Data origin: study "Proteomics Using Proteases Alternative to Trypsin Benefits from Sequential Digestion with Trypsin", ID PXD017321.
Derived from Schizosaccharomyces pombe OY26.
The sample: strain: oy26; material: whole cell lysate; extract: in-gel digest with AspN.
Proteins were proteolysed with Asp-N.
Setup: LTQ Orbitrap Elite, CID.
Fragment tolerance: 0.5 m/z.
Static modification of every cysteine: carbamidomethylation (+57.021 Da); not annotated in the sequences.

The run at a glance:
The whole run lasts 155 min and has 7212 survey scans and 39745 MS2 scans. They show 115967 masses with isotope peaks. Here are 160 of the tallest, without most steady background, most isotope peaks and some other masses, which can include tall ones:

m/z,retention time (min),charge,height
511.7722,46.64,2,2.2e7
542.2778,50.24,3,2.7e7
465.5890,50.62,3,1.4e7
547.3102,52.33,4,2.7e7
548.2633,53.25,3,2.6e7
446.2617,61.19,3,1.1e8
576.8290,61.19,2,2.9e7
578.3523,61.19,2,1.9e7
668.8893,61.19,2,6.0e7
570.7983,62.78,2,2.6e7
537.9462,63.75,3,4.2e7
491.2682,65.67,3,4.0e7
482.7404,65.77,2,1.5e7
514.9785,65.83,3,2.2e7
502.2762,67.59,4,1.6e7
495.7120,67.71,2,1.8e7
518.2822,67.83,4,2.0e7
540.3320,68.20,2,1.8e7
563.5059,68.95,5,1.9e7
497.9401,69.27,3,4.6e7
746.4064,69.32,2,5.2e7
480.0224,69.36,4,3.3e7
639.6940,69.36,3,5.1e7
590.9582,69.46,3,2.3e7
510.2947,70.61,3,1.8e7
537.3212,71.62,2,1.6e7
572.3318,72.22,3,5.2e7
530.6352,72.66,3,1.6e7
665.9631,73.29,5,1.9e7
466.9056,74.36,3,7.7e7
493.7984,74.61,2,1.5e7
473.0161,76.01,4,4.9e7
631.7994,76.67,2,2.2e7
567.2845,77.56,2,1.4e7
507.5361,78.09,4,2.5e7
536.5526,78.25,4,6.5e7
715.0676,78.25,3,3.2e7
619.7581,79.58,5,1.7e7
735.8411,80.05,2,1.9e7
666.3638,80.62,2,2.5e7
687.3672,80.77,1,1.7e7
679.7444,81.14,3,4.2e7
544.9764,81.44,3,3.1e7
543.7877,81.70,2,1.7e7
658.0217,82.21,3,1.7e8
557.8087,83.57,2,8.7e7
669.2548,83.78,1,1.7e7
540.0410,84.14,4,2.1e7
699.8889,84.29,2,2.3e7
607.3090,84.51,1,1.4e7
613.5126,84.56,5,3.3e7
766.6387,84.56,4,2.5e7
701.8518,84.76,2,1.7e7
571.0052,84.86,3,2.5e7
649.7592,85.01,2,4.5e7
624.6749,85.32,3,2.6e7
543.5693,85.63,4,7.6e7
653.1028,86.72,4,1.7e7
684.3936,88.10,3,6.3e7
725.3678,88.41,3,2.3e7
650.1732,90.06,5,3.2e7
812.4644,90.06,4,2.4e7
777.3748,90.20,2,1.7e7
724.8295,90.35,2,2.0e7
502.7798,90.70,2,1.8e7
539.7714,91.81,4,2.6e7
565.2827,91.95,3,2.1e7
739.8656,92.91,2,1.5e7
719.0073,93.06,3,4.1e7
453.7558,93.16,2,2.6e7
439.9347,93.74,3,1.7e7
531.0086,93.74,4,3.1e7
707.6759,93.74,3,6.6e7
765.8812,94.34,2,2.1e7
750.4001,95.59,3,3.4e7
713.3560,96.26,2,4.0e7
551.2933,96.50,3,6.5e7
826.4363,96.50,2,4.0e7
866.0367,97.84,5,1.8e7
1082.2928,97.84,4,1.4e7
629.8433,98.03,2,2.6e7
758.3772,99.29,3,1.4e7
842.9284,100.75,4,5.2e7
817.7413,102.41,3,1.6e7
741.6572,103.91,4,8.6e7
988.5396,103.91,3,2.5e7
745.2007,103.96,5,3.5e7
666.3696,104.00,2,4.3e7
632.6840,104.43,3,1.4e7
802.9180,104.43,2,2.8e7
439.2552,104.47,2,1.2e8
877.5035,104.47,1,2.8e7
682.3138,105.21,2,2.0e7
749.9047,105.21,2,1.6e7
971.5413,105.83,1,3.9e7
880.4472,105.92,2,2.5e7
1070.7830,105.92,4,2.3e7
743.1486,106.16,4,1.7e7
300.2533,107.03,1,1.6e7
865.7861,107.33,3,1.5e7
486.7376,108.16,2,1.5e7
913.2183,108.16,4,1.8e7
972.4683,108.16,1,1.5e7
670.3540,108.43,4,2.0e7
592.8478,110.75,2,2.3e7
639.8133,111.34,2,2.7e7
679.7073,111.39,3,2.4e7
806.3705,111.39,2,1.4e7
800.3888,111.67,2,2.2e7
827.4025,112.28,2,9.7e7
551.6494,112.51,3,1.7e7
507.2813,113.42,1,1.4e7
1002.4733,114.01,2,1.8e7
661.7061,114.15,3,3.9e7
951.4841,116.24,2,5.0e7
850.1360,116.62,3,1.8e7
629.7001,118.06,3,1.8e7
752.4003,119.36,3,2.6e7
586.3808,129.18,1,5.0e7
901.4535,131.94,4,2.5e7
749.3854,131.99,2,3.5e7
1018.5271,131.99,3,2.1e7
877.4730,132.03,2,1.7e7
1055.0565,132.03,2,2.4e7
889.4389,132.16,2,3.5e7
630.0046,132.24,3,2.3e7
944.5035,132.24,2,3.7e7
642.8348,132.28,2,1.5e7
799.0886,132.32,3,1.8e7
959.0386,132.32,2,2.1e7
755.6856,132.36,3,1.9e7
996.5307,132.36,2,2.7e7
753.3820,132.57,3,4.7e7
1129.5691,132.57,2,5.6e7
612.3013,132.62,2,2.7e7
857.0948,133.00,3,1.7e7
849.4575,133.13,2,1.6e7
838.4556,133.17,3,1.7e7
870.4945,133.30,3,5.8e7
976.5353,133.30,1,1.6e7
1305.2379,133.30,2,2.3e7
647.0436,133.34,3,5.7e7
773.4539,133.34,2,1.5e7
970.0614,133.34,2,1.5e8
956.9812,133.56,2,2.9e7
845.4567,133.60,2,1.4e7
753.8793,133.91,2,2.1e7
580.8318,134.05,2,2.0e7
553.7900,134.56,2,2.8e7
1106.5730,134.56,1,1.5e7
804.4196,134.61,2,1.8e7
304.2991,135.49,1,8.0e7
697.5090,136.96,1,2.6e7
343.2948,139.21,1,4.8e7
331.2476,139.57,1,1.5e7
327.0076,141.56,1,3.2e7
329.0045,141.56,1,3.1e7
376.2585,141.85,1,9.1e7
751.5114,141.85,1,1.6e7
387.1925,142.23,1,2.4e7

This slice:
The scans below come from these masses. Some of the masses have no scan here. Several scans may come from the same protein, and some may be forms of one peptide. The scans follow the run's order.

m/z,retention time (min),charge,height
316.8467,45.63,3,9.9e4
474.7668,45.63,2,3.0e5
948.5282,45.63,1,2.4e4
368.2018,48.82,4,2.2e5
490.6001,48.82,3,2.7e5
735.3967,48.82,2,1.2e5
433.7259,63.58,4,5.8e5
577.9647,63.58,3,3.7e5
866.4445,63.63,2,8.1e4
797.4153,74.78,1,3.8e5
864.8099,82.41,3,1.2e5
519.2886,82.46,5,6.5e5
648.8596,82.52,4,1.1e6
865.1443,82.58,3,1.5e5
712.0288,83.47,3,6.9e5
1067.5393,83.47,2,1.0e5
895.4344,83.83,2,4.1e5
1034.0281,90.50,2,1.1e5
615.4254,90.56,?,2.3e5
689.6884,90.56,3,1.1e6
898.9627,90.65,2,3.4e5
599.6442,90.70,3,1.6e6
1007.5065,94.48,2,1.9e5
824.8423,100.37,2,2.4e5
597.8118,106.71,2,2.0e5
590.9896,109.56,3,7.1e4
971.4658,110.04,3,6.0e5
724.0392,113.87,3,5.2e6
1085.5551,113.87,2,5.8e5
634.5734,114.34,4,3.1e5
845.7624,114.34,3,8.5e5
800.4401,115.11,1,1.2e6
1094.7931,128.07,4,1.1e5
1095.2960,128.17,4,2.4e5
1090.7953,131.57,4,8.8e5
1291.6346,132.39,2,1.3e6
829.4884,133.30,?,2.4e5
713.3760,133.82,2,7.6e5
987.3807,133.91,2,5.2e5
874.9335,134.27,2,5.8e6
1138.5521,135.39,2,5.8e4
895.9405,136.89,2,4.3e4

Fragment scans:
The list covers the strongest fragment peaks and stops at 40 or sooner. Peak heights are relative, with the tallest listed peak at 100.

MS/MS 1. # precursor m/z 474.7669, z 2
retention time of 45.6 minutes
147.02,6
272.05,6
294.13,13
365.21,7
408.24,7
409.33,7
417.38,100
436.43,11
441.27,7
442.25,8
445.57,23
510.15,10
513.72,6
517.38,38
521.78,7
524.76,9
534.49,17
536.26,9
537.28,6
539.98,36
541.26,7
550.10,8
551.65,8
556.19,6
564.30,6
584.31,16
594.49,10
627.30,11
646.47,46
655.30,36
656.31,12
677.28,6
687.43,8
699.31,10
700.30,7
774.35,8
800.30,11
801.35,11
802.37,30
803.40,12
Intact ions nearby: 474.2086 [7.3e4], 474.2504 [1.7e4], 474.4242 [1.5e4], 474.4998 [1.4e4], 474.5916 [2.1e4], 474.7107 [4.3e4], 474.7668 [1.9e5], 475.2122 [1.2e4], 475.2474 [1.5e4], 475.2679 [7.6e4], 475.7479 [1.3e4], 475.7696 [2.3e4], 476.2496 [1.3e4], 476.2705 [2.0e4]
What each peak is: y7++ at 417.38, b6 at 655.30, b7 at 802.37, b5 at 584.31, y2 at 294.13, b7 13C at 803.40, b6 13C at 656.31, a6 at 627.30, a7 at 774.35, y3 at 365.21, y6 at 677.28, y1 at 147.02, a5 at 556.19, b2 at 272.05, y5 at 564.30
Assignment: DRLAQAFK
ID confidence: 0.99
Lower-ranked matches: nothing close

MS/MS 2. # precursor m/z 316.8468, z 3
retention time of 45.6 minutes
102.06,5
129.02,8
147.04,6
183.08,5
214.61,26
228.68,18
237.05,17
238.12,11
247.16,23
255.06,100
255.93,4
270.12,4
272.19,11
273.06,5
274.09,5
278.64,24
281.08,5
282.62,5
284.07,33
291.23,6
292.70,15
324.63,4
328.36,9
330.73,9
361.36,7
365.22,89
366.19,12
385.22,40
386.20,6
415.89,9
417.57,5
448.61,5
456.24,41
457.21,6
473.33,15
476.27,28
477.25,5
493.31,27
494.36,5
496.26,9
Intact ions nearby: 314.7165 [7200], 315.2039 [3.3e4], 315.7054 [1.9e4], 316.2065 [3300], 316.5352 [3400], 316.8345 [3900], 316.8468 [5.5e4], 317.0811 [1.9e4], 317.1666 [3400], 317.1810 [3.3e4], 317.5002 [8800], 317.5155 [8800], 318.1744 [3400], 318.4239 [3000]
The same neutral mass as scan 1, at another charge and at about the same time. Recurring here: scan 1's b2, y1 and y3.
What each peak is: b2-NH3 at 255.06, y3 at 365.22, b4 at 456.24, b3 at 385.22, y4-NH3 at 476.27, y4 at 493.31, y7+++ at 278.64, y4++ at 247.16, b4++ at 228.68, b5++ at 292.70, y3 13C at 366.19, b2 at 272.19, b6++ at 328.36, y1 at 147.04, b3 13C at 386.20, b4 13C at 457.21, y4 13C at 494.36, y3++ at 183.08, y5++ at 282.62, y4-NH3 13C at 477.25
Assignment: DRLAQAFK
ID confidence: 0.99
Lower-ranked matches: nothing close

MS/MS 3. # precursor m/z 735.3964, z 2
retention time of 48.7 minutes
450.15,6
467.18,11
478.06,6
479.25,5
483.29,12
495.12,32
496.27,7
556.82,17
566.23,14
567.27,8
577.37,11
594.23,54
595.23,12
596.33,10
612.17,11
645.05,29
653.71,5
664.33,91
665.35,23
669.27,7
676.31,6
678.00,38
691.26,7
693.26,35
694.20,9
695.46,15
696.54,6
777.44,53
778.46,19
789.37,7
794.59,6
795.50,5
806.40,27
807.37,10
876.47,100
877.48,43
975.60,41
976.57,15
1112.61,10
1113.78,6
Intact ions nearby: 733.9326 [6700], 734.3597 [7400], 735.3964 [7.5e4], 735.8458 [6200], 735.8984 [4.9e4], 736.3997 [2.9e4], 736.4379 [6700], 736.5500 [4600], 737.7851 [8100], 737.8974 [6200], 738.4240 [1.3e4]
What each peak is: y7 at 876.47, y5 at 664.33, b5 at 594.23, y6 at 777.44, y7 13C at 877.48, y8 at 975.60, y11++ at 678.00, b6 at 693.26, b4 at 495.12, b11++ at 645.05, b7 at 806.40, y5 13C at 665.35, y6 13C at 778.46, y9++ at 556.82, y8 13C at 976.57, a5 at 566.23, b5 13C at 595.23, a4 at 467.18, b7 13C at 807.37, y9 at 1112.61, b6 13C at 694.20, y4 at 567.27, b7-NH3 at 789.37, b4 13C at 496.27, b4-NH3 at 478.06, y9 13C at 1113.78, b6-NH3 at 676.31
Assignment: DNQHVVLPRTKY
ID confidence: 0.99
Lower-ranked matches: nothing close

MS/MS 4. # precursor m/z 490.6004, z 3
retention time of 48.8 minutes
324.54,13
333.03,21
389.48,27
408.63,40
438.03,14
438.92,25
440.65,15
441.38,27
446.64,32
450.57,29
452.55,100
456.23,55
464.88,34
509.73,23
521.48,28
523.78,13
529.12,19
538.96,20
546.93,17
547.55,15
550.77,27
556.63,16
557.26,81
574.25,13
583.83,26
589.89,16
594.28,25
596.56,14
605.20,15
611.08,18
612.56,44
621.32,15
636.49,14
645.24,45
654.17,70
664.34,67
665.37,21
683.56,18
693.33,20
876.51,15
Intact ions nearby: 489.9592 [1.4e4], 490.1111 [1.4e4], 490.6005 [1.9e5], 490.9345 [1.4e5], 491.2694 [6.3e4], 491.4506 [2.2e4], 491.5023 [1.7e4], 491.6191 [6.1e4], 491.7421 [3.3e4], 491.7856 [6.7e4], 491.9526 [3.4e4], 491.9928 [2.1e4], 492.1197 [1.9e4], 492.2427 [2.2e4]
The same neutral mass as scan 3, at another charge and at about the same time. The peaks in common include that scan's b5, b6, b11++, y5, y7 and y9++.
What each peak is: b8++ or y11+++ at 452.55, y9++ at 557.26, y5 at 664.34, b11++ at 645.24, b9-H2O++ at 521.48, y6++ at 389.48, b5 at 594.28, y7++ at 438.92, y5 13C at 665.37, b6 at 693.33, y7 at 876.51, y10++ at 621.32
Assignment: DNQHVVLPRTKY
ID confidence: 0.99
Lower-ranked matches: nothing close

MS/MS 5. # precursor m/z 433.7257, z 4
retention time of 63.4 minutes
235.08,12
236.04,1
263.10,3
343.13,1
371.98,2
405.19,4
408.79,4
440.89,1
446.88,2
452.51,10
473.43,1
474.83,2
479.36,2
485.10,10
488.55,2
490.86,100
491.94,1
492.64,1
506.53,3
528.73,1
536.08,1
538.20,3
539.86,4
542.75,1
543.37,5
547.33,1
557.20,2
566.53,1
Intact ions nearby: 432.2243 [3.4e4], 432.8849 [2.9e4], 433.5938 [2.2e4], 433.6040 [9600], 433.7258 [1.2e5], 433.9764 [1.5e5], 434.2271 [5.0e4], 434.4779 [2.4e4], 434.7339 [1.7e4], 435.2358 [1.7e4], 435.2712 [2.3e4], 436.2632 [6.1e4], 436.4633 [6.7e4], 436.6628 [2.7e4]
What each peak is: y12+++ at 490.86, a2 at 235.08, y11+++ at 452.51, y13+++ at 539.86, b2 at 263.10, y8-H2O++ at 479.36
Assignment: DFDNQHVVLPRTKY
ID confidence: 0.98
Lower-ranked matches: nothing close

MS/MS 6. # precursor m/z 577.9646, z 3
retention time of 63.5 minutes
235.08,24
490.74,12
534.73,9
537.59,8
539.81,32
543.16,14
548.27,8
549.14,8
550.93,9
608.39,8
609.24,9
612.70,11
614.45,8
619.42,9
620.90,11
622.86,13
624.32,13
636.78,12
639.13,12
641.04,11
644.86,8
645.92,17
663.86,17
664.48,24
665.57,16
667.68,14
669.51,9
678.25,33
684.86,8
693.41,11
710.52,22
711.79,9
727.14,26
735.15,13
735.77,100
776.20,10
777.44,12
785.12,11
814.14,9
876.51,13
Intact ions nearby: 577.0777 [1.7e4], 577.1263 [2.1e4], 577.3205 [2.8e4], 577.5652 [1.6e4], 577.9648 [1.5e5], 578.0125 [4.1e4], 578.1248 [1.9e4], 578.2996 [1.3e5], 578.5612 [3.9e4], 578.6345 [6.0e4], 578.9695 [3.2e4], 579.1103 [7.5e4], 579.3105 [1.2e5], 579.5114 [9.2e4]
Against scan 4, this peptide measures about 262.09 Da heavier. The peaks in common include that scan's y5, y7 and y10++. Moved by the same mass, divided by the ion's charge: that scan's b11++ to 776.20 (b13++ here).
What each peak is: y12++ at 735.77, y11++ at 678.25, y13+++ at 539.81, a2 at 235.08, y5 at 664.48, y7 at 876.51, y6 at 777.44, y12+++ at 490.74, y10++ at 620.90, b13++ at 776.20, b9++ at 534.73, b12++ at 711.79
Assignment: DFDNQHVVLPRTKY
ID confidence: 0.99
Lower-ranked matches: nothing close

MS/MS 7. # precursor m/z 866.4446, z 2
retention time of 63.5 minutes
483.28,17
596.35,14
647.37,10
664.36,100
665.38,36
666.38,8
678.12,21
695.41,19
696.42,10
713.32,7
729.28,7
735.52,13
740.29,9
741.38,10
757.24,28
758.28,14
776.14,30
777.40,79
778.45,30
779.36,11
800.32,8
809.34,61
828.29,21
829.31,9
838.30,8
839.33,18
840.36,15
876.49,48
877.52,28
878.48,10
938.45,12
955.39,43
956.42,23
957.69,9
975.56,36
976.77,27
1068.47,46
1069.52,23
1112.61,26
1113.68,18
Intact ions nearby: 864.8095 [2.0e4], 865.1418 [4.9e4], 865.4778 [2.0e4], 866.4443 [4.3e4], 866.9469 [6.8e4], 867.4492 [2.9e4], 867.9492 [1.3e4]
Same neutral mass as scan 6, at another charge and at about the same time. Recurring here: scan 6's y5, y6, y7, y11++ and y12++.
What each peak is: y5 at 664.36, y6 at 777.40, y13++ at 809.34, y7 at 876.49, b9 at 1068.47, b8 at 955.39, y8 at 975.56, y5 13C at 665.38, y6 13C at 778.45, y7 13C at 877.52, b6 at 757.24, y9 at 1112.61, b8 13C at 956.42, b9 13C at 1069.52, y11++ at 678.12, a7 at 828.29, b7-NH3 at 839.33, y9 13C at 1113.68, b6 13C at 758.28, y12++ at 735.52, b8-NH3 at 938.45, y5-NH3 at 647.37, b6-NH3 at 740.29, b7-H2O at 838.30, a6 at 729.28
Assignment: DFDNQHVVLPRTKY
ID confidence: 0.99
Lower-ranked matches: nothing close

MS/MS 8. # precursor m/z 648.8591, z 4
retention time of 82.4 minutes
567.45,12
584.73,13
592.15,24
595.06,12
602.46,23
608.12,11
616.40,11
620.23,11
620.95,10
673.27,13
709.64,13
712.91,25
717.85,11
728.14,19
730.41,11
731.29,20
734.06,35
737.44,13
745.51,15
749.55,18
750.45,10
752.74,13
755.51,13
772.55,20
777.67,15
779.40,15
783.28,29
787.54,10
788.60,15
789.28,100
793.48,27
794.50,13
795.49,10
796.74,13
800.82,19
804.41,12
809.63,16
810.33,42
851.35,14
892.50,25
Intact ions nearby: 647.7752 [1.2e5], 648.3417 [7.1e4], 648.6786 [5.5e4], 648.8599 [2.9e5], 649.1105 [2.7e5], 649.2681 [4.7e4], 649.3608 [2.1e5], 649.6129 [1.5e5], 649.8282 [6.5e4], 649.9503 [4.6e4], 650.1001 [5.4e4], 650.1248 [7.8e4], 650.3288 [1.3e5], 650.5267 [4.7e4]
What each peak is: y7 at 793.48, y8 at 892.50, b6 at 673.27, y7 13C at 794.50, b12++ at 730.41
Assignment: DITQSKYRLPQELKVGTREALF
ID confidence: 0.90
Lower-ranked matches: nothing close

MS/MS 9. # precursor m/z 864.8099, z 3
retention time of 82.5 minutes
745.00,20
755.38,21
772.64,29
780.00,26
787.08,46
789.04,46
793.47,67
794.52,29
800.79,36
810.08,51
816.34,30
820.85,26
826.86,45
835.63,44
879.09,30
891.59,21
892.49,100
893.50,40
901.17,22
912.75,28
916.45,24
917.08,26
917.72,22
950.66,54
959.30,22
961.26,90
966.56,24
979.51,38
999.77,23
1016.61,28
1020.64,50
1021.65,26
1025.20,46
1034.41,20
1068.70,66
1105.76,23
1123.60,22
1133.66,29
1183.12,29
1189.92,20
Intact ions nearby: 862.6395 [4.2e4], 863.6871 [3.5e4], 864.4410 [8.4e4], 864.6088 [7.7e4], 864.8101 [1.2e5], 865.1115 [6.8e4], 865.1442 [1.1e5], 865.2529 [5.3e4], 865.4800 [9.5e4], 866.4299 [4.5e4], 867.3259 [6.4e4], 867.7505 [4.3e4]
What each peak is: y8 at 892.49, y7 at 793.47, b21+++ at 810.08, y9 at 1020.64, b13++ at 787.08, y20+++ at 789.04, y21+++ at 826.86, y8 13C at 893.50, b17++ at 979.51, y14++ at 800.79, y15++ at 879.09, y7 13C at 794.52, y10 at 1133.66, y20++ at 1183.12, y9 13C at 1021.65, b9 at 1105.76, b15-H2O++ at 891.59, y19+++ at 755.38
Assignment: DITQSKYRLPQELKVGTREALF
ID confidence: 0.90
Lower-ranked matches: nothing close

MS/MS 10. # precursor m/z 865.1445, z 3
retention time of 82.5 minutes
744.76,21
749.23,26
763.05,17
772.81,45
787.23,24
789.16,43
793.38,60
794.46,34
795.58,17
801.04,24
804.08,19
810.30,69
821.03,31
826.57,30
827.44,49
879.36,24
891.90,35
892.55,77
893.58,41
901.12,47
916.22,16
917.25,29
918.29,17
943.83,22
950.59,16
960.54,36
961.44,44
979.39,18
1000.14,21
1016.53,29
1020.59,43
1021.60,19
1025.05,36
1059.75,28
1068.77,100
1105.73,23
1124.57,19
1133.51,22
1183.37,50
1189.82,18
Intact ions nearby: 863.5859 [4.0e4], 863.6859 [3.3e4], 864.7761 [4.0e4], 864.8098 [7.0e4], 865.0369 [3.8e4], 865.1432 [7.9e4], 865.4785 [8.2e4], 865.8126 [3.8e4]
What each peak is: y8 at 892.55, y7 at 793.38, y9 at 1020.59, y20+++ at 789.16, y8 13C at 893.58, y16++ at 960.54, y17++ at 1025.05, y7 13C at 794.46, y21+++ at 826.57, y14++ at 801.04, b13++ at 787.23, y15++ at 879.36, b9 at 1105.73, y10 at 1133.51, y13++ at 744.76, y9 13C at 1021.60
Assignment: DITQSKYRLPQELKVGTREALF via the M+1 peak
ID confidence: 0.85
Lower-ranked matches: nothing close

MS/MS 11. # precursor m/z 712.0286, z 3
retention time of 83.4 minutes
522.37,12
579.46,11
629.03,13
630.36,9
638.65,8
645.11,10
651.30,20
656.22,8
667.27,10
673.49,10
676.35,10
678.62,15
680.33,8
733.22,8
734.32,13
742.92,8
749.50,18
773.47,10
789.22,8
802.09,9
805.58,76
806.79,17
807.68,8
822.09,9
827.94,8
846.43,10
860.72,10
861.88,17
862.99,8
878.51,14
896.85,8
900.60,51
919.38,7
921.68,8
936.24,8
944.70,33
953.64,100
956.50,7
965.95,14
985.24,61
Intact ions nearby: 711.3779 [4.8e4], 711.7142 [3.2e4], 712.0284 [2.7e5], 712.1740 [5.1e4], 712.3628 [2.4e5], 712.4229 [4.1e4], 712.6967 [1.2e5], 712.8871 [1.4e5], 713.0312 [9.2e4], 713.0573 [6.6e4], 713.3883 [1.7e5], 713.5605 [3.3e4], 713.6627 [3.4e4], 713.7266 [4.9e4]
What each peak is: y18++ at 953.64, b19++ at 985.24, y18-H2O++ at 944.70, y7 at 749.50, y8 at 878.51, b12++ at 629.03, y5 at 522.37, b11++ at 579.46, y15++ at 846.43, y14++ at 789.22, y16++ at 896.85, b14++ at 742.92
Assignment: DLGGTNLRVCAVEVQGNGKF
ID confidence: 0.99
Lower-ranked matches: nothing close

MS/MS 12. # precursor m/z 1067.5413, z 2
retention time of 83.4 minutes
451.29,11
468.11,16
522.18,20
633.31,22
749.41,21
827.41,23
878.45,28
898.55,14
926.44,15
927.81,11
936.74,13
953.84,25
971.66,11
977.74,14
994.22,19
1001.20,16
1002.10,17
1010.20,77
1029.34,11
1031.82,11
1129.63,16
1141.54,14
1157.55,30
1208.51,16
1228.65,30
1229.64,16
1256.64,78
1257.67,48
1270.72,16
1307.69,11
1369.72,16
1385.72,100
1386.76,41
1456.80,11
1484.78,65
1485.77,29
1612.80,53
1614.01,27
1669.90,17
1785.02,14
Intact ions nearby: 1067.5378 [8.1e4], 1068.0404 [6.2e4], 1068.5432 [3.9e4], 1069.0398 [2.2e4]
The same neutral mass as scan 11, at another charge and at about the same time. Shared peaks include that scan's y5, y7 and y8.
What each peak is: b13 at 1385.72, b12 at 1256.64, y19++ at 1010.20, b14 at 1484.78, b15 at 1612.80, b12 13C at 1257.67, b13 13C at 1386.76, a12 at 1228.65, b11 at 1157.55, b14 13C at 1485.77, y8 at 878.45, b8 at 827.41, y6-NH3 at 633.31, y7 at 749.41, y5 at 522.18, b16 at 1669.90, y11 at 1208.51, y19-H2O++ at 1001.20, b9 at 926.44, a9 at 898.55, y12 at 1307.69
Assignment: DLGGTNLRVCAVEVQGNGKF
ID confidence: 0.99
Lower-ranked matches: nothing close

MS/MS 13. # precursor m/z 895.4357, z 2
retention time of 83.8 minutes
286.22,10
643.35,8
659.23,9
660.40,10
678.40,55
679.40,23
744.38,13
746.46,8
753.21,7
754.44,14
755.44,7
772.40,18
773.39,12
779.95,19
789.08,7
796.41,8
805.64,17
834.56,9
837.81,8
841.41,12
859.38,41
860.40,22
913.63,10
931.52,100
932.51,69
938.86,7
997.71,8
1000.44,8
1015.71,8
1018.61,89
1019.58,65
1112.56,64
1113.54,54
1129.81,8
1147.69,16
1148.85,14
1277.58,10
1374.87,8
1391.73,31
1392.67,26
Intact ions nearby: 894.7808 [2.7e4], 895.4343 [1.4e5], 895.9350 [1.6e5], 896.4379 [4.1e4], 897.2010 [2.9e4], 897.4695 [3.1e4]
What each peak is: y8 at 931.52, y9 at 1018.61, y8 13C at 932.51, y9 13C at 1019.58, b10 at 1112.56, y6 at 678.40, b10 13C at 1113.54, b8 at 859.38, y12 at 1391.73, y12 13C at 1392.67, y6 13C at 679.40, b8 13C at 860.40, b7 at 772.40, y10 at 1147.69, b7-H2O or b14++ at 754.44, y10 13C at 1148.85, a7 at 744.38, b8-H2O at 841.41, y6-H2O at 660.40, y8-H2O at 913.63, b3 at 286.22, y7 at 834.56, b6 at 643.35, y9-H2O at 1000.44, y10-H2O at 1129.81, y13++ at 753.21
Assignment: DVAIDEESPRPGLQTY
ID confidence: 0.99
Lower-ranked matches: nothing close

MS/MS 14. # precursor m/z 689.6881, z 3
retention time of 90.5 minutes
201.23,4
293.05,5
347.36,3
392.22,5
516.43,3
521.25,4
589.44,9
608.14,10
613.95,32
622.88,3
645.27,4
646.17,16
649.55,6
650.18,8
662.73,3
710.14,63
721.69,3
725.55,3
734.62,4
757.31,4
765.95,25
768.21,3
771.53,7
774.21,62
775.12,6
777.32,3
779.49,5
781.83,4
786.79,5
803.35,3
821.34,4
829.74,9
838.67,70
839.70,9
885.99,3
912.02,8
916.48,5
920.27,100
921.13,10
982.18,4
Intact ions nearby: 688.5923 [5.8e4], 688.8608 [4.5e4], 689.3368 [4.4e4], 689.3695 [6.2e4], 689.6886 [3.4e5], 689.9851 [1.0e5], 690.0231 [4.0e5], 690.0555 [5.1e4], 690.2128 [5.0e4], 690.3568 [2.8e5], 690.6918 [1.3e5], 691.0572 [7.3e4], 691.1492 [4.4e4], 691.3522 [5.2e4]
What each peak is: y16++ at 920.27, y15++ at 838.67, y13++ at 710.14, y14++ at 774.21, y16+++ at 613.95, y11++ at 646.17, y16-NH3+++ or y16-H2O+++ at 608.14, y10++ at 589.44, y15-H2O++ at 829.74, y8 at 916.48, b3 at 392.22, b4 at 521.25, a2 at 201.23, b7 at 777.32
Assignment: DLYEQGALFNGQDVTKIR
ID confidence: 0.90
Lower-ranked matches: nothing close

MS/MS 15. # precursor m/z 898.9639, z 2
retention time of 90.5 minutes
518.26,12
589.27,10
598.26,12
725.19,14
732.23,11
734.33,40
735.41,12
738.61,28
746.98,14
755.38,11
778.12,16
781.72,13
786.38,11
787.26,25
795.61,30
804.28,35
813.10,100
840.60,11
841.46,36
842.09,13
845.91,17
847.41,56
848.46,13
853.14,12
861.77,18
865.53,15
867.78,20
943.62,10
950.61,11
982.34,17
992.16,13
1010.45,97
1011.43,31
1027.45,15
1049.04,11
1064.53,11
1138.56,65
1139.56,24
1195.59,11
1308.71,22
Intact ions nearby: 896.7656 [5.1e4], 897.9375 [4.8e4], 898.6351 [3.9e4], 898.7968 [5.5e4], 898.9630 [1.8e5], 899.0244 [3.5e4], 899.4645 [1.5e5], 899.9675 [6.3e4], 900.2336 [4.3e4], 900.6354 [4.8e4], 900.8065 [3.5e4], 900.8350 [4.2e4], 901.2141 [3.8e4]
What each peak is: b14++ at 813.10, b8 at 1010.45, b9 at 1138.56, b7 at 847.41, b6 at 734.33, y15++ at 841.46, b8 13C at 1011.43, y8 at 787.26, b9 13C at 1139.56, b11 at 1308.71, b7 13C at 848.46, b4 at 518.26, b10++ at 598.26, b6 13C at 735.41, y9 at 950.61, b10 at 1195.59
Assignment: DRFVSELYKGLTTNPG
ID confidence: 0.99
Lower-ranked matches: nothing close

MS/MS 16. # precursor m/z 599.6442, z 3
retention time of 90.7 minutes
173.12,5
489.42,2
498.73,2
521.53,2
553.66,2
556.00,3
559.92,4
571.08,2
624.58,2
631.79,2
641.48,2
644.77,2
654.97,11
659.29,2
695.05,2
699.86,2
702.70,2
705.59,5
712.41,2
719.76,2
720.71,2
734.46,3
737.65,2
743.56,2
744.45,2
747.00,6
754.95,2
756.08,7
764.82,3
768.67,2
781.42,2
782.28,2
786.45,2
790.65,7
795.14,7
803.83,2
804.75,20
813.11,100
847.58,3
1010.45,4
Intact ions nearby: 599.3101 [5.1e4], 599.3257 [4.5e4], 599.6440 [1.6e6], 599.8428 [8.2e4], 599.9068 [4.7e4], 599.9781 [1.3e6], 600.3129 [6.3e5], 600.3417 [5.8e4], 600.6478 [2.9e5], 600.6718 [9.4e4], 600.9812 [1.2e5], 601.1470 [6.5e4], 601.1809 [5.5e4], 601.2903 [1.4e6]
Same neutral mass as scan 15, in a different charge state and at about the same time. The peaks in common include scan 15's b6, b7, b8 and b14++.
What each peak is: b14++ at 813.11, b14-NH3++ at 804.75, b11++ at 654.97, b13++ at 756.08, b13-H2O++ at 747.00, b12++ at 705.59, y2 at 173.12, b8 at 1010.45, b7 at 847.58, b6 at 734.46, y5 at 489.42
Assignment: DRFVSELYKGLTTNPG
ID confidence: 0.99
Lower-ranked matches: nothing close

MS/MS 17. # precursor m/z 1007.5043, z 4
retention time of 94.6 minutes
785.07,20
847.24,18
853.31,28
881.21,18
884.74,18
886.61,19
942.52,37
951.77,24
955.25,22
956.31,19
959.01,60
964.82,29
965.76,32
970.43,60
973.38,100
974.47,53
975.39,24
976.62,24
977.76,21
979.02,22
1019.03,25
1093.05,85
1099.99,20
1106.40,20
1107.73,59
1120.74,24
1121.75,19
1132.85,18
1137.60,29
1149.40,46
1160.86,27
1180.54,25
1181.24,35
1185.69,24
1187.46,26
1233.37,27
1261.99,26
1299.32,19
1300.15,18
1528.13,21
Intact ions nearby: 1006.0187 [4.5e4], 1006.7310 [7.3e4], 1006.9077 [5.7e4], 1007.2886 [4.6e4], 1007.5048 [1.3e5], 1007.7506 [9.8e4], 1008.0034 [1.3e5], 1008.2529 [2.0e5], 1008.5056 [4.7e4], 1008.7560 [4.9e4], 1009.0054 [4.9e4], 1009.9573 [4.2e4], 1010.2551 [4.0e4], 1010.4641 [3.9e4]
What each peak is: y8 at 973.38, y8 13C at 974.47, b9 at 1149.40, b25+++ at 964.82, b26+++ at 1019.03, y20++ or b30+++ at 1180.54, b26++ at 1528.13, b20+++ at 785.07
Assignment: DCIKKFVEEVHPGKSQNLEIGFTFSYPCVQRSIN
ID confidence: 0.90
Lower-ranked matches: nothing close

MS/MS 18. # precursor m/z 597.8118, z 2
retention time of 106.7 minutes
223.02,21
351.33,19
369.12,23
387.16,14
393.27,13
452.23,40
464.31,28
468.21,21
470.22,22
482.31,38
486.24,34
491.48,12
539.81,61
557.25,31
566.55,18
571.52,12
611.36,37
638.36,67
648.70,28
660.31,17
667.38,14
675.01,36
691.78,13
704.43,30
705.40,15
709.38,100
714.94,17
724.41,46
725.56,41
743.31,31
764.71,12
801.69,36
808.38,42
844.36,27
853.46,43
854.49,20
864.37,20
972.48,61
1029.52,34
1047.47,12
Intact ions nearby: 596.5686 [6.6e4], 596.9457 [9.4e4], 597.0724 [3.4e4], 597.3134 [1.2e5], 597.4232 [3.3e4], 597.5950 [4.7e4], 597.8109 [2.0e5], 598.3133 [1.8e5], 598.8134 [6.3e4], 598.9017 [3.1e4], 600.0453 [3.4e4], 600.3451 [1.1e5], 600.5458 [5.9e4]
What each peak is: y6 at 709.38, y5 at 638.36, b9 at 972.48, y7 at 808.38, y4 at 452.23, b5 at 486.24, b10 at 1029.52, b7 at 743.31, b6 at 557.25, b8 at 844.36, b4-H2O at 369.12, y2 at 223.02, b5-H2O at 468.21, y3 at 351.33, b4 at 387.16
Assignment: DASLVAWTKGF
ID confidence: 0.99
Lower-ranked matches: nothing close

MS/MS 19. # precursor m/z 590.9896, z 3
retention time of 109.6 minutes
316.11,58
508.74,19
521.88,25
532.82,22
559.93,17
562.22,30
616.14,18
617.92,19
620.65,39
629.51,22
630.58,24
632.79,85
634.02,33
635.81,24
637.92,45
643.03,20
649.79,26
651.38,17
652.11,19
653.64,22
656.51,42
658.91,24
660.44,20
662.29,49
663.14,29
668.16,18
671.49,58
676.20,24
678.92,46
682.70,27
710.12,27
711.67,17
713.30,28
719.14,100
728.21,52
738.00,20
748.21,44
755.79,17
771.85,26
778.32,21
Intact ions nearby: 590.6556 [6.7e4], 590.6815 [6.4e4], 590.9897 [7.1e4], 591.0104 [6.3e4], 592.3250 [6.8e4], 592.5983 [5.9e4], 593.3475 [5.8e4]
What each peak is: b13++ at 671.49, y3 at 316.11, b14++ or y7 at 728.21, b12++ at 620.65, b10++ at 521.88, y6 at 629.51
Assignment: DILGEEIGSKVVTIPAE via the M+1 peak
ID confidence: 0.55
Lower-ranked matches: nothing close

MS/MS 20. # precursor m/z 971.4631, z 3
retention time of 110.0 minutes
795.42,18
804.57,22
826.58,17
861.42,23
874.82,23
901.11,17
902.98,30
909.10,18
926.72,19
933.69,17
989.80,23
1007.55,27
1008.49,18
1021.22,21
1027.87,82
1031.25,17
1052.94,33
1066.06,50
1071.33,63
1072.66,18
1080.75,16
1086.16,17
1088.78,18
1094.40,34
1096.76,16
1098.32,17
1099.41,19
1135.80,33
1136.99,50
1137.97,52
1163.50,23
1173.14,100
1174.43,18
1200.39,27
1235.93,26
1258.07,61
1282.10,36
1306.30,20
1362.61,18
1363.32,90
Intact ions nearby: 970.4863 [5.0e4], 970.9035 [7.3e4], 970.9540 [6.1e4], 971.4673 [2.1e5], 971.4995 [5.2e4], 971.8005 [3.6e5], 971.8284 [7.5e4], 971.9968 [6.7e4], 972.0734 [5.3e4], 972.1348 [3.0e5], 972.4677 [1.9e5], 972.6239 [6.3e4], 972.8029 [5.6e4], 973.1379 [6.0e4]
What each peak is: y18++ at 1027.87, y19++ at 1071.33, y22++ at 1258.07, b20++ at 1136.99, y20++ at 1135.80, y21++ at 1200.39, b24+++ at 909.10, y16++ at 901.11, b19++ at 1080.75
Assignment: DVAIDEESPRPGLQTYEKMIAGCYLG
ID confidence: 0.90
Lower-ranked matches: nothing close

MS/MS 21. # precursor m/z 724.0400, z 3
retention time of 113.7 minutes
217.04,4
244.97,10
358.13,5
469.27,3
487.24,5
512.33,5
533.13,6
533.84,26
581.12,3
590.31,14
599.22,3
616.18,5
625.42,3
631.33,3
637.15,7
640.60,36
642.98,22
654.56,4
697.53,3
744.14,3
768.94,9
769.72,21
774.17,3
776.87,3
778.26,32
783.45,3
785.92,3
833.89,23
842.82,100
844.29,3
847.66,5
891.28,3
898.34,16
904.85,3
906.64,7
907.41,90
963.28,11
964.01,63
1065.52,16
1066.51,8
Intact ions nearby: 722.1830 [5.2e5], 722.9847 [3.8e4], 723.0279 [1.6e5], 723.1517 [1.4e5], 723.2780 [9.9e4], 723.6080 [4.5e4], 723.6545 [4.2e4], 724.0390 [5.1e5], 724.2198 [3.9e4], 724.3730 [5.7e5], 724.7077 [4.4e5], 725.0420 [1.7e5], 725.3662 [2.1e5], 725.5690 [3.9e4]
What each peak is: y14++ at 842.82, y15++ at 907.41, y16++ at 964.01, y11++ at 640.60, y13++ at 778.26, y14-NH3++ or y14-H2O++ at 833.89, y16+++ at 642.98, y13-NH3++ at 769.72, y9 at 1065.52, y10++ at 590.31, b2 at 244.97, y13-H2O++ at 768.94, y9 13C at 1066.51, y9++ at 533.13, b5 at 616.18, y4 at 512.33, b4 at 487.24, a2 at 217.04, b7 at 891.28, y5 at 625.42, b4-H2O at 469.27, b6 at 744.14, y11-H2O++ at 631.33
Assignment: DELEEQFTIPTELLHRVT
ID confidence: 0.99
Lower-ranked matches: nothing close

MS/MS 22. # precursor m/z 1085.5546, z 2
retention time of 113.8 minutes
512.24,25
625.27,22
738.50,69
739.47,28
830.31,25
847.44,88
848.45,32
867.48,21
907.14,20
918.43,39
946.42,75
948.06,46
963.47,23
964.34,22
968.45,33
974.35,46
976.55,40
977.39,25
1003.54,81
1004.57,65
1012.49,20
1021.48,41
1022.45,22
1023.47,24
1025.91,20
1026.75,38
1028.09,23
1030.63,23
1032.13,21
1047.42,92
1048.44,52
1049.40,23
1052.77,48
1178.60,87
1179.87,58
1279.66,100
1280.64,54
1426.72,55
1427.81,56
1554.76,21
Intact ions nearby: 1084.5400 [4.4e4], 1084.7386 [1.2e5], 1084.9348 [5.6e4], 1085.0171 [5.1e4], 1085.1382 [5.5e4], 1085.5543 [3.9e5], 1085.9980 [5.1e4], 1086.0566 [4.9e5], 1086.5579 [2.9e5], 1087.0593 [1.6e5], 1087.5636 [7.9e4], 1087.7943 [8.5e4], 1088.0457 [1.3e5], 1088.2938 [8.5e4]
The same neutral mass as scan 21, at another charge and at about the same time. The peaks in common include scan 21's y4, y5 and y15++.
What each peak is: y11 at 1279.66, y10 at 1178.60, y6 at 738.50, y12 13C at 1427.81, y12 at 1426.72, y11 13C at 1280.64, b8-H2O at 974.35, b16++ at 976.55, y8 at 968.45, y6 13C at 739.47, y4 at 512.24, y16++ at 963.47, y17++ at 1028.09, y5 at 625.27, y7 at 867.48, y13 at 1554.76, y15++ at 907.14, b17++ at 1025.91
Assignment: DELEEQFTIPTELLHRVT
ID confidence: 0.99
Lower-ranked matches: nothing close

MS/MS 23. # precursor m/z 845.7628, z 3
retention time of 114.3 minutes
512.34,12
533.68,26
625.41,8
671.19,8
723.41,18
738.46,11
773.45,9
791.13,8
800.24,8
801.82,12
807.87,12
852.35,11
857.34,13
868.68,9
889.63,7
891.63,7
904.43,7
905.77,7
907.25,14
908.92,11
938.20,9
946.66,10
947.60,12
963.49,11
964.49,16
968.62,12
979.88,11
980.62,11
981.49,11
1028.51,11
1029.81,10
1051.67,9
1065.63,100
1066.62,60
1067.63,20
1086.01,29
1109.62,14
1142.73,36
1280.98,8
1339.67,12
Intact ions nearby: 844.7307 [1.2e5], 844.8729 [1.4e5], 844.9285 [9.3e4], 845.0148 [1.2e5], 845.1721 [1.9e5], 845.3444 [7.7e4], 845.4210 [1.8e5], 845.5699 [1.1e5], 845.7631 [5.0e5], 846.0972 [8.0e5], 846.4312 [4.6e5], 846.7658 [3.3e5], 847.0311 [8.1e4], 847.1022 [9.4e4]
Compared with scan 21, the neutral mass is about 365.17 Da heavier. Recurring here: scan 21's y4, y5, y9 and y15++. Moved by the same mass: scan 21's b4 to 852.35 (b7 here), b6 to 1109.62 (b9 here).
What each peak is: y9 at 1065.63, y9 13C at 1066.62, y18++ at 1086.01, b6 at 723.41, y15++ at 907.25, b9 at 1109.62, b11-H2O at 1339.67, y4 at 512.34, y8 at 968.62, b8-H2O or y16++ at 963.49, y17++ at 1028.51, y6 at 738.46, b7 at 852.35, b19+++ at 773.45, y5 at 625.41
Assignment: DHLDELEEQFTIPTELLHRVT
ID confidence: 0.99
Lower-ranked matches: nothing close

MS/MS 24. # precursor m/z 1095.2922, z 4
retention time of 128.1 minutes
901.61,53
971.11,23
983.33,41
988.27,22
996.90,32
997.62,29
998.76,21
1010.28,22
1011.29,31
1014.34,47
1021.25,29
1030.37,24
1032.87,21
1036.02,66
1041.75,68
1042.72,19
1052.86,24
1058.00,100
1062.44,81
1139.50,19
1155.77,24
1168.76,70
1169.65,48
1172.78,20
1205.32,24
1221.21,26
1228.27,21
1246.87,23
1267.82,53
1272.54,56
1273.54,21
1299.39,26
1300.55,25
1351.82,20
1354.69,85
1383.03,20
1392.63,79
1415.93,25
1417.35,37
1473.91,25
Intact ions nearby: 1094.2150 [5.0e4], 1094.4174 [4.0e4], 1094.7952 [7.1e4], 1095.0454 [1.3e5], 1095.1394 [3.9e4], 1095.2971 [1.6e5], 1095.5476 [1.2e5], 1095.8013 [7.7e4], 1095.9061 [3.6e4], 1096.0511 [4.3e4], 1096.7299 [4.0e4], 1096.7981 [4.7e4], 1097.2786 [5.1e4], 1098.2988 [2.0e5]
What each peak is: b37+++ at 1354.69, b38+++ or b12-NH3 at 1392.63, b21++ at 1168.76, b23++ at 1267.82, b25++ at 1417.35, b26++ at 1473.91, b24-H2O++ at 1351.82
Assignment: DRFVSELYKGLTTNPGDVPM[Oxidation]VPTWIIGTPDGN[Deamidated]EHGSYLAL via the M+1 peak
ID confidence: 0.40
Lower-ranked matches: DRFVSELYKGLTTN[Deamidated]PGDVPM[Oxidation]VPTWIIGTPDGNEHGSYLAL via the M+1 peak, probability 0.30; DRFVSELYKGLTTNPGDVPM[Oxidation]VPTWIIGTPDGNEHGSYLAL via the M+2 peak, probability 0.20

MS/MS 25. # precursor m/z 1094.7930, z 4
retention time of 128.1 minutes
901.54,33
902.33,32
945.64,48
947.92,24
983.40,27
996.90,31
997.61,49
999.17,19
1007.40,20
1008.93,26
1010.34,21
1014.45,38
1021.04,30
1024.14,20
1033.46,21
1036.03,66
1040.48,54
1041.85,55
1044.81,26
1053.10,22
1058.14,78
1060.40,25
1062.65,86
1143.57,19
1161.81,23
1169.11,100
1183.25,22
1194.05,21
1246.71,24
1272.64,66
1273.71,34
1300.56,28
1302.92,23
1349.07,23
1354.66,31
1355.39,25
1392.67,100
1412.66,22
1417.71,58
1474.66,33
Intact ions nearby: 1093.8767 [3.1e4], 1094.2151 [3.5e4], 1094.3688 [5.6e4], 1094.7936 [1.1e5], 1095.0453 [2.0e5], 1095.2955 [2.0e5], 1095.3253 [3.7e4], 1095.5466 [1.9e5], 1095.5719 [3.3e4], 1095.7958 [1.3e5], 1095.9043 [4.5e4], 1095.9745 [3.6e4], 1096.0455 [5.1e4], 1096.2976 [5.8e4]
What each peak is: y12 at 1272.64, b25++ at 1417.71, y12 13C at 1273.71, b37+++ at 1354.66, y19++ at 1021.04, y10 at 1060.40, y14-H2O at 1412.66, b8 at 1010.34
Assignment: DRFVSELYKGLTTNPGDVPM[Oxidation]VPTWIIGTPDGNEHGSYLAL
ID confidence: 0.60
Lower-ranked matches: nothing close

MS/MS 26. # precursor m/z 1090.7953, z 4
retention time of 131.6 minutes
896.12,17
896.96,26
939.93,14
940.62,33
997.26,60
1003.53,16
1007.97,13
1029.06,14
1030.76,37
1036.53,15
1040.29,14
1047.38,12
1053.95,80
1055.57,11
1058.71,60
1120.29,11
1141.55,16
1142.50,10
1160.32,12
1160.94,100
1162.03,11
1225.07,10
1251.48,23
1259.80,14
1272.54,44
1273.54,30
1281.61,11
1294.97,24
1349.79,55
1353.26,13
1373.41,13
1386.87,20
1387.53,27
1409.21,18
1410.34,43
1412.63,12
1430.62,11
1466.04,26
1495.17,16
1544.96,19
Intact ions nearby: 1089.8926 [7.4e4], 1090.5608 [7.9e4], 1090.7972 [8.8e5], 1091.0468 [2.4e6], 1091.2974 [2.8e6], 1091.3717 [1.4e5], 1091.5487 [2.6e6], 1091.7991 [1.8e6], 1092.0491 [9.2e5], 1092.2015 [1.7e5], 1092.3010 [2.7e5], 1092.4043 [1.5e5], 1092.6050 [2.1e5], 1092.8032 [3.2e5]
What each peak is: b21++ at 1160.94, b18++ at 997.26, y12 at 1272.54, y12 13C at 1273.54, b26++ at 1466.04, b36+++ at 1294.97, b38+++ at 1386.87, b28++ at 1544.96, b25++ at 1409.21, y9 at 1003.53, b23++ at 1259.80, y14-H2O at 1412.63, y14 at 1430.62
Assignment: DRFVSELYKGLTTNPGDVPMVPTWIIGTPDGNEHGSYLAL
ID confidence: 0.90
Lower-ranked matches: nothing close

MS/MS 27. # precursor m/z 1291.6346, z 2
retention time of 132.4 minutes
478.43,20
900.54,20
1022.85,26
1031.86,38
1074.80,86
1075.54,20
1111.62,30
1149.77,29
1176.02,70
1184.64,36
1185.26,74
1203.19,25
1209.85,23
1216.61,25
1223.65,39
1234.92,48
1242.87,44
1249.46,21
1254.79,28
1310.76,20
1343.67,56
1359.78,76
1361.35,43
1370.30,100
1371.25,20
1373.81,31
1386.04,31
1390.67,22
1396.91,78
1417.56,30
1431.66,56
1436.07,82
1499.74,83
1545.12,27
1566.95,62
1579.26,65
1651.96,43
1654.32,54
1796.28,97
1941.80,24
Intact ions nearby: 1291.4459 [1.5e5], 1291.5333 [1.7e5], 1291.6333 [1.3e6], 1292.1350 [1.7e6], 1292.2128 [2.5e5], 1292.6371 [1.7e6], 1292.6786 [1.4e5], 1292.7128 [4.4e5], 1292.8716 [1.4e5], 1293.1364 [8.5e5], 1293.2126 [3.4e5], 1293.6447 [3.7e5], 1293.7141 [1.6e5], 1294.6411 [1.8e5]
What each peak is: y22++ at 1184.64, y13 at 1373.81, b18-H2O at 1941.80, b11 at 1209.85, b13-NH3 at 1390.67, b12 at 1310.76
Assignment: DVPMVPTWIIGTPDGNEHGSYLAL
ID confidence: 0.45
Lower-ranked matches: ADDMLLILNSHTLASSLAVYQFC, probability 0.15

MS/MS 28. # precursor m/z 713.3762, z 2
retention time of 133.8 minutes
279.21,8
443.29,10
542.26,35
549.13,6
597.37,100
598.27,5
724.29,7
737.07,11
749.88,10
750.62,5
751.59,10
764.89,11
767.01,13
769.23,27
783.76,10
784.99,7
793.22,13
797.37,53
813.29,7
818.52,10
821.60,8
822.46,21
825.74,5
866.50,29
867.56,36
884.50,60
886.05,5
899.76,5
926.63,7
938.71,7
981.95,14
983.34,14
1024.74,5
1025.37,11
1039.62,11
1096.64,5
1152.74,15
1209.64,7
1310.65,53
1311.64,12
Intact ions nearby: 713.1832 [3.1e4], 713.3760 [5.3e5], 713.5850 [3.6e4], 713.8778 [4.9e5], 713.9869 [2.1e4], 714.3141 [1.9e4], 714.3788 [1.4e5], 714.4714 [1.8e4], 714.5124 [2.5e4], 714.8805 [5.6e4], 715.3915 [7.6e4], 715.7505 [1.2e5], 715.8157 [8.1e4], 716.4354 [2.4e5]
What each peak is: y8 at 884.50, y12 or b12 at 1310.65, b5 at 542.26, y8-H2O at 866.50, b10 at 1152.74, y9 at 983.34, b9 at 1039.62, b4 at 443.29, b8 at 926.63, b11 at 1209.64, y10-H2O at 1096.64
Assignment: DVPMVPTWIIGTP
ID confidence: 0.95
Lower-ranked matches: nothing close

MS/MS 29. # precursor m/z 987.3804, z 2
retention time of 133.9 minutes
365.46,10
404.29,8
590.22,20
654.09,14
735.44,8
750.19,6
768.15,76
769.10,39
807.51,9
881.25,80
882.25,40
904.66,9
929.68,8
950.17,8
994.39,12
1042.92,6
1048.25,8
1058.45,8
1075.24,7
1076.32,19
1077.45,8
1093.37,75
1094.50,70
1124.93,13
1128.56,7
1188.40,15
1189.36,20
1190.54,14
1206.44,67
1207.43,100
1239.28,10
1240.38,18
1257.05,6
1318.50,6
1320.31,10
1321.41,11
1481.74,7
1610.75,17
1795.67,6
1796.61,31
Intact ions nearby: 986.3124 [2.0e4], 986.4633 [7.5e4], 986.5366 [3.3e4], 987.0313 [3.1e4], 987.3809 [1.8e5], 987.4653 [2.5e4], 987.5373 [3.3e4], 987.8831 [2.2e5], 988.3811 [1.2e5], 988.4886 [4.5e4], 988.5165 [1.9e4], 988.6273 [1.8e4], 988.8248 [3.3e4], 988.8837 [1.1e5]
What each peak is: y6 at 881.25, y5 at 768.15, b9 at 1093.37, b10 at 1206.44, y6 13C at 882.25, y5 13C at 769.10, b10-NH3 at 1189.36, b9-NH3 at 1076.32, b10-H2O at 1188.40, b10-NH3 13C at 1190.54, y4 at 654.09, y7 at 994.39, y9 at 1239.28, b9-NH3 13C at 1077.45, b9-H2O at 1075.24, b14 at 1795.67, y5-H2O at 750.19
Assignment: DFPEDMNMIINCEWC
ID confidence: 0.99
Lower-ranked matches: nothing close

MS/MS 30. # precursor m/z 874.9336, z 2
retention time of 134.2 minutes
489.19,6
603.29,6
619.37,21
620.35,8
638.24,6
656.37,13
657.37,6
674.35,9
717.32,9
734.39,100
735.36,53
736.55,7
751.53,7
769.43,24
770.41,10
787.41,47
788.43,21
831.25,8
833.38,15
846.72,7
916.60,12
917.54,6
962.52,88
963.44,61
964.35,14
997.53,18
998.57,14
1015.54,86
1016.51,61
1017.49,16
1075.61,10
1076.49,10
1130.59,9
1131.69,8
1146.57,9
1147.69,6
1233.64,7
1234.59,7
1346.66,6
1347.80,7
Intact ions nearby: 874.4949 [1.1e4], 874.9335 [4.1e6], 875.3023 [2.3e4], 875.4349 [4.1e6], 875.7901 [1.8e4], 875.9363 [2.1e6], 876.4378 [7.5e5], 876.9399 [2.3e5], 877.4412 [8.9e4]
What each peak is: y6 at 734.39, y8 at 962.52, b10 at 1015.54, b10 13C at 1016.51, y8 13C at 963.44, y6 13C at 735.36, b8 at 787.41, b8-H2O at 769.43, b8 13C at 788.43, y5 at 619.37, b10-H2O at 997.53, y7 at 833.38, b7-H2O at 656.37, b9 at 916.60, b8-H2O 13C at 770.41, y9 at 1075.61, y6-NH3 at 717.32, b7 at 674.35, y10 at 1146.57, b11 at 1130.59, y5 13C at 620.35, b11 13C at 1131.69, y11 at 1233.64, b6 at 603.29, b9 13C at 917.54, y10 13C at 1147.69
Assignment: DTSVLSAIEVDPFENL
ID confidence: 0.99
Lower-ranked matches: nothing close

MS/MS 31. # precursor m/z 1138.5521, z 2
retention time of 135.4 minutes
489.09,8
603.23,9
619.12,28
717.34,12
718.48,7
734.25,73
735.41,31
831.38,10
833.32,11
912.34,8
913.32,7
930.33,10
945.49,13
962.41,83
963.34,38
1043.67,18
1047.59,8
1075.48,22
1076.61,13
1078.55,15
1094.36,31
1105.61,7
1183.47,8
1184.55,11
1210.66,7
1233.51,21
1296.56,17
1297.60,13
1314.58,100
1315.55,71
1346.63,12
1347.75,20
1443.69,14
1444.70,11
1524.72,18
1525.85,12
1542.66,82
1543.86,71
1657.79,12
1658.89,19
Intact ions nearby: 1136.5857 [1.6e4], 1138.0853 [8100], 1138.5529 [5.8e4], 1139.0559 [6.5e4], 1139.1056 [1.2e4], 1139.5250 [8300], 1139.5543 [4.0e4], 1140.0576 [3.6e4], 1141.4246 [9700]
Relative to scan 30, the neutral mass is about 527.24 Da heavier. Shared peaks include that scan's y5, y6, y7, y8, y9 and y11. Shifted by that mass: scan 30's b8 to 1314.58 (b13 here), b9 to 1443.69 (b14 here), b10 to 1542.66 (b15 here), b11 to 1657.79 (b16 here).
What each peak is: b13 at 1314.58, y8 at 962.41, b15 at 1542.66, y6 at 734.25, b13 13C at 1315.55, y8 13C at 963.34, y6 13C at 735.41, y5 at 619.12, y9 at 1075.48, y11 at 1233.51, b15-H2O at 1524.72, b13-H2O at 1296.56, b14 at 1443.69, b13-H2O 13C at 1297.60, y9 13C at 1076.61, y12 at 1346.63, y6-NH3 at 717.34, b15-H2O 13C at 1525.85, b16 at 1657.79, y7 at 833.32, b14 13C at 1444.70, b9 at 930.33, b8 at 831.38, b9-H2O at 912.34, b12-H2O at 1183.47, y6-NH3 13C at 718.48
Assignment: DPLAMDTSVLSAIEVDPFENL
ID confidence: 0.90
Lower-ranked matches: nothing close

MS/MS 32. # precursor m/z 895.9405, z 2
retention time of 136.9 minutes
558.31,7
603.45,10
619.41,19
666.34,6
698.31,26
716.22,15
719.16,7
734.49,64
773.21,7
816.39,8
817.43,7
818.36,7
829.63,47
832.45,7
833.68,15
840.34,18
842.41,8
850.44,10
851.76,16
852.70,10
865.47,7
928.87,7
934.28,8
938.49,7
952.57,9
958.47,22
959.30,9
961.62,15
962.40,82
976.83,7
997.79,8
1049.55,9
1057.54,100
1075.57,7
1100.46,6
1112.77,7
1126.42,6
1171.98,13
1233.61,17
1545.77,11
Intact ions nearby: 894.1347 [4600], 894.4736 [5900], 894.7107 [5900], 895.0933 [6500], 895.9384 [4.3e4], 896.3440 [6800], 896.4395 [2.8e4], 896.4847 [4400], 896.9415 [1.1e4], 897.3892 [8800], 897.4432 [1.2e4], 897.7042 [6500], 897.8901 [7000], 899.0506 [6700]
What each peak is: b10 at 1057.54, y8 at 962.40, y6 at 734.49, b8 at 829.63, b7-H2O at 698.31, b9 at 958.47, y5 at 619.41, y11 at 1233.61, y7 at 833.68, b7 at 716.22, b14 at 1545.77, b9 13C at 959.30, y7-NH3 at 816.39, b5 at 558.31, y9 at 1075.57
Assignment: [Acetyl]-DTSVLSAIEVDPFENL
ID confidence: 0.35
Lower-ranked matches: nothing close

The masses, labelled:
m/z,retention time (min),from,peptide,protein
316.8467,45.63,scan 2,DRLAQAFK,hxk1
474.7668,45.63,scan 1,DRLAQAFK,hxk1
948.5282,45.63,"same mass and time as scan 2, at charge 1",DRLAQAFK,hxk1
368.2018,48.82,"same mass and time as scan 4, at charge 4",DNQHVVLPRTKY,hxk1
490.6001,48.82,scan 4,DNQHVVLPRTKY,hxk1
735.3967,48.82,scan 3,DNQHVVLPRTKY,hxk1
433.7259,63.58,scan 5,DFDNQHVVLPRTKY,hxk1
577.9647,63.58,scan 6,DFDNQHVVLPRTKY,hxk1
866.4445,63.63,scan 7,DFDNQHVVLPRTKY,hxk1
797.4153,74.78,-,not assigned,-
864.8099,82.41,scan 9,DITQSKYRLPQELKVGTREALF,hxk1
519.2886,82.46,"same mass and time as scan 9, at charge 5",DITQSKYRLPQELKVGTREALF,hxk1
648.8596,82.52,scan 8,DITQSKYRLPQELKVGTREALF,hxk1
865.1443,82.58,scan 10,DITQSKYRLPQELKVGTREALF via the M+1 peak,hxk1
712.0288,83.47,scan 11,DLGGTNLRVCAVEVQGNGKF,hxk1
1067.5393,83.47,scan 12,DLGGTNLRVCAVEVQGNGKF,hxk1
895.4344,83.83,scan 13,DVAIDEESPRPGLQTY,hxk1
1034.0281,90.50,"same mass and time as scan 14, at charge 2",DLYEQGALFNGQDVTKIR,hxk1
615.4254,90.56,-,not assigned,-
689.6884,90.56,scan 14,DLYEQGALFNGQDVTKIR,hxk1
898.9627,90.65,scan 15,DRFVSELYKGLTTNPG,hxk1
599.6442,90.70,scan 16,DRFVSELYKGLTTNPG,hxk1
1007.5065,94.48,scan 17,DCIKKFVEEVHPGKSQNLEIGFTFSYPCVQRSIN,hxk1
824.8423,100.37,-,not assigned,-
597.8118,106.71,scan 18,DASLVAWTKGF,hxk1
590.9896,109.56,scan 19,DILGEEIGSKVVTIPAE via the M+1 peak (uncertain),"hxk1, if the peptide is right"
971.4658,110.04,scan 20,DVAIDEESPRPGLQTYEKMIAGCYLG,hxk1
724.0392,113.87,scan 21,DELEEQFTIPTELLHRVT,hxk1
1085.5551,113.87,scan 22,DELEEQFTIPTELLHRVT,hxk1
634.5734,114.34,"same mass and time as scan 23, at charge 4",DHLDELEEQFTIPTELLHRVT,hxk1
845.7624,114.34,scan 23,DHLDELEEQFTIPTELLHRVT,hxk1
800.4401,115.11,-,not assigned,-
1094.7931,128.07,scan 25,DRFVSELYKGLTTNPGDVPM[Oxidation]VPTWIIGTPDGNEHGSYLAL (uncertain),"hxk1, if the peptide is right"
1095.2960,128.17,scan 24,DRFVSELYKGLTTNPGDVPM[Oxidation]VPTWIIGTPDGN[Deamidated]EHGSYLAL via the M+1 peak (uncertain),hxk1
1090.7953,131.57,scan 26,DRFVSELYKGLTTNPGDVPMVPTWIIGTPDGNEHGSYLAL,hxk1
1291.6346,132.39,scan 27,DVPMVPTWIIGTPDGNEHGSYLAL (only a guess),"hxk1, if the peptide is right"
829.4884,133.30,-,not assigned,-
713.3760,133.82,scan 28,DVPMVPTWIIGTP,hxk1
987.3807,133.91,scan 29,DFPEDMNMIINCEWC,hxk1
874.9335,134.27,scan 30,DTSVLSAIEVDPFENL,hxk1
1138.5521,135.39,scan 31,DPLAMDTSVLSAIEVDPFENL,hxk1
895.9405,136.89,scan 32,[Acetyl]-DTSVLSAIEVDPFENL (only a guess),"hxk1, if the peptide is right"

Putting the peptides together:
- Scans 1, 2, 3, 4, 5, 6, 7, 8, 9, 10, 11, 12, 13, 14, 15, 16, 17, 18, 20, 21, 22, 23, 24, 26, 28, 29, 30 and 31: 18 peptides of Hexokinase-1 (hxk1, Q09756). These scans cover residues 29-131, 136-180, 257-311, 320-358 and 429-436 of its 484 residues. Scans 19, 25, 27 and 32 may belong here too.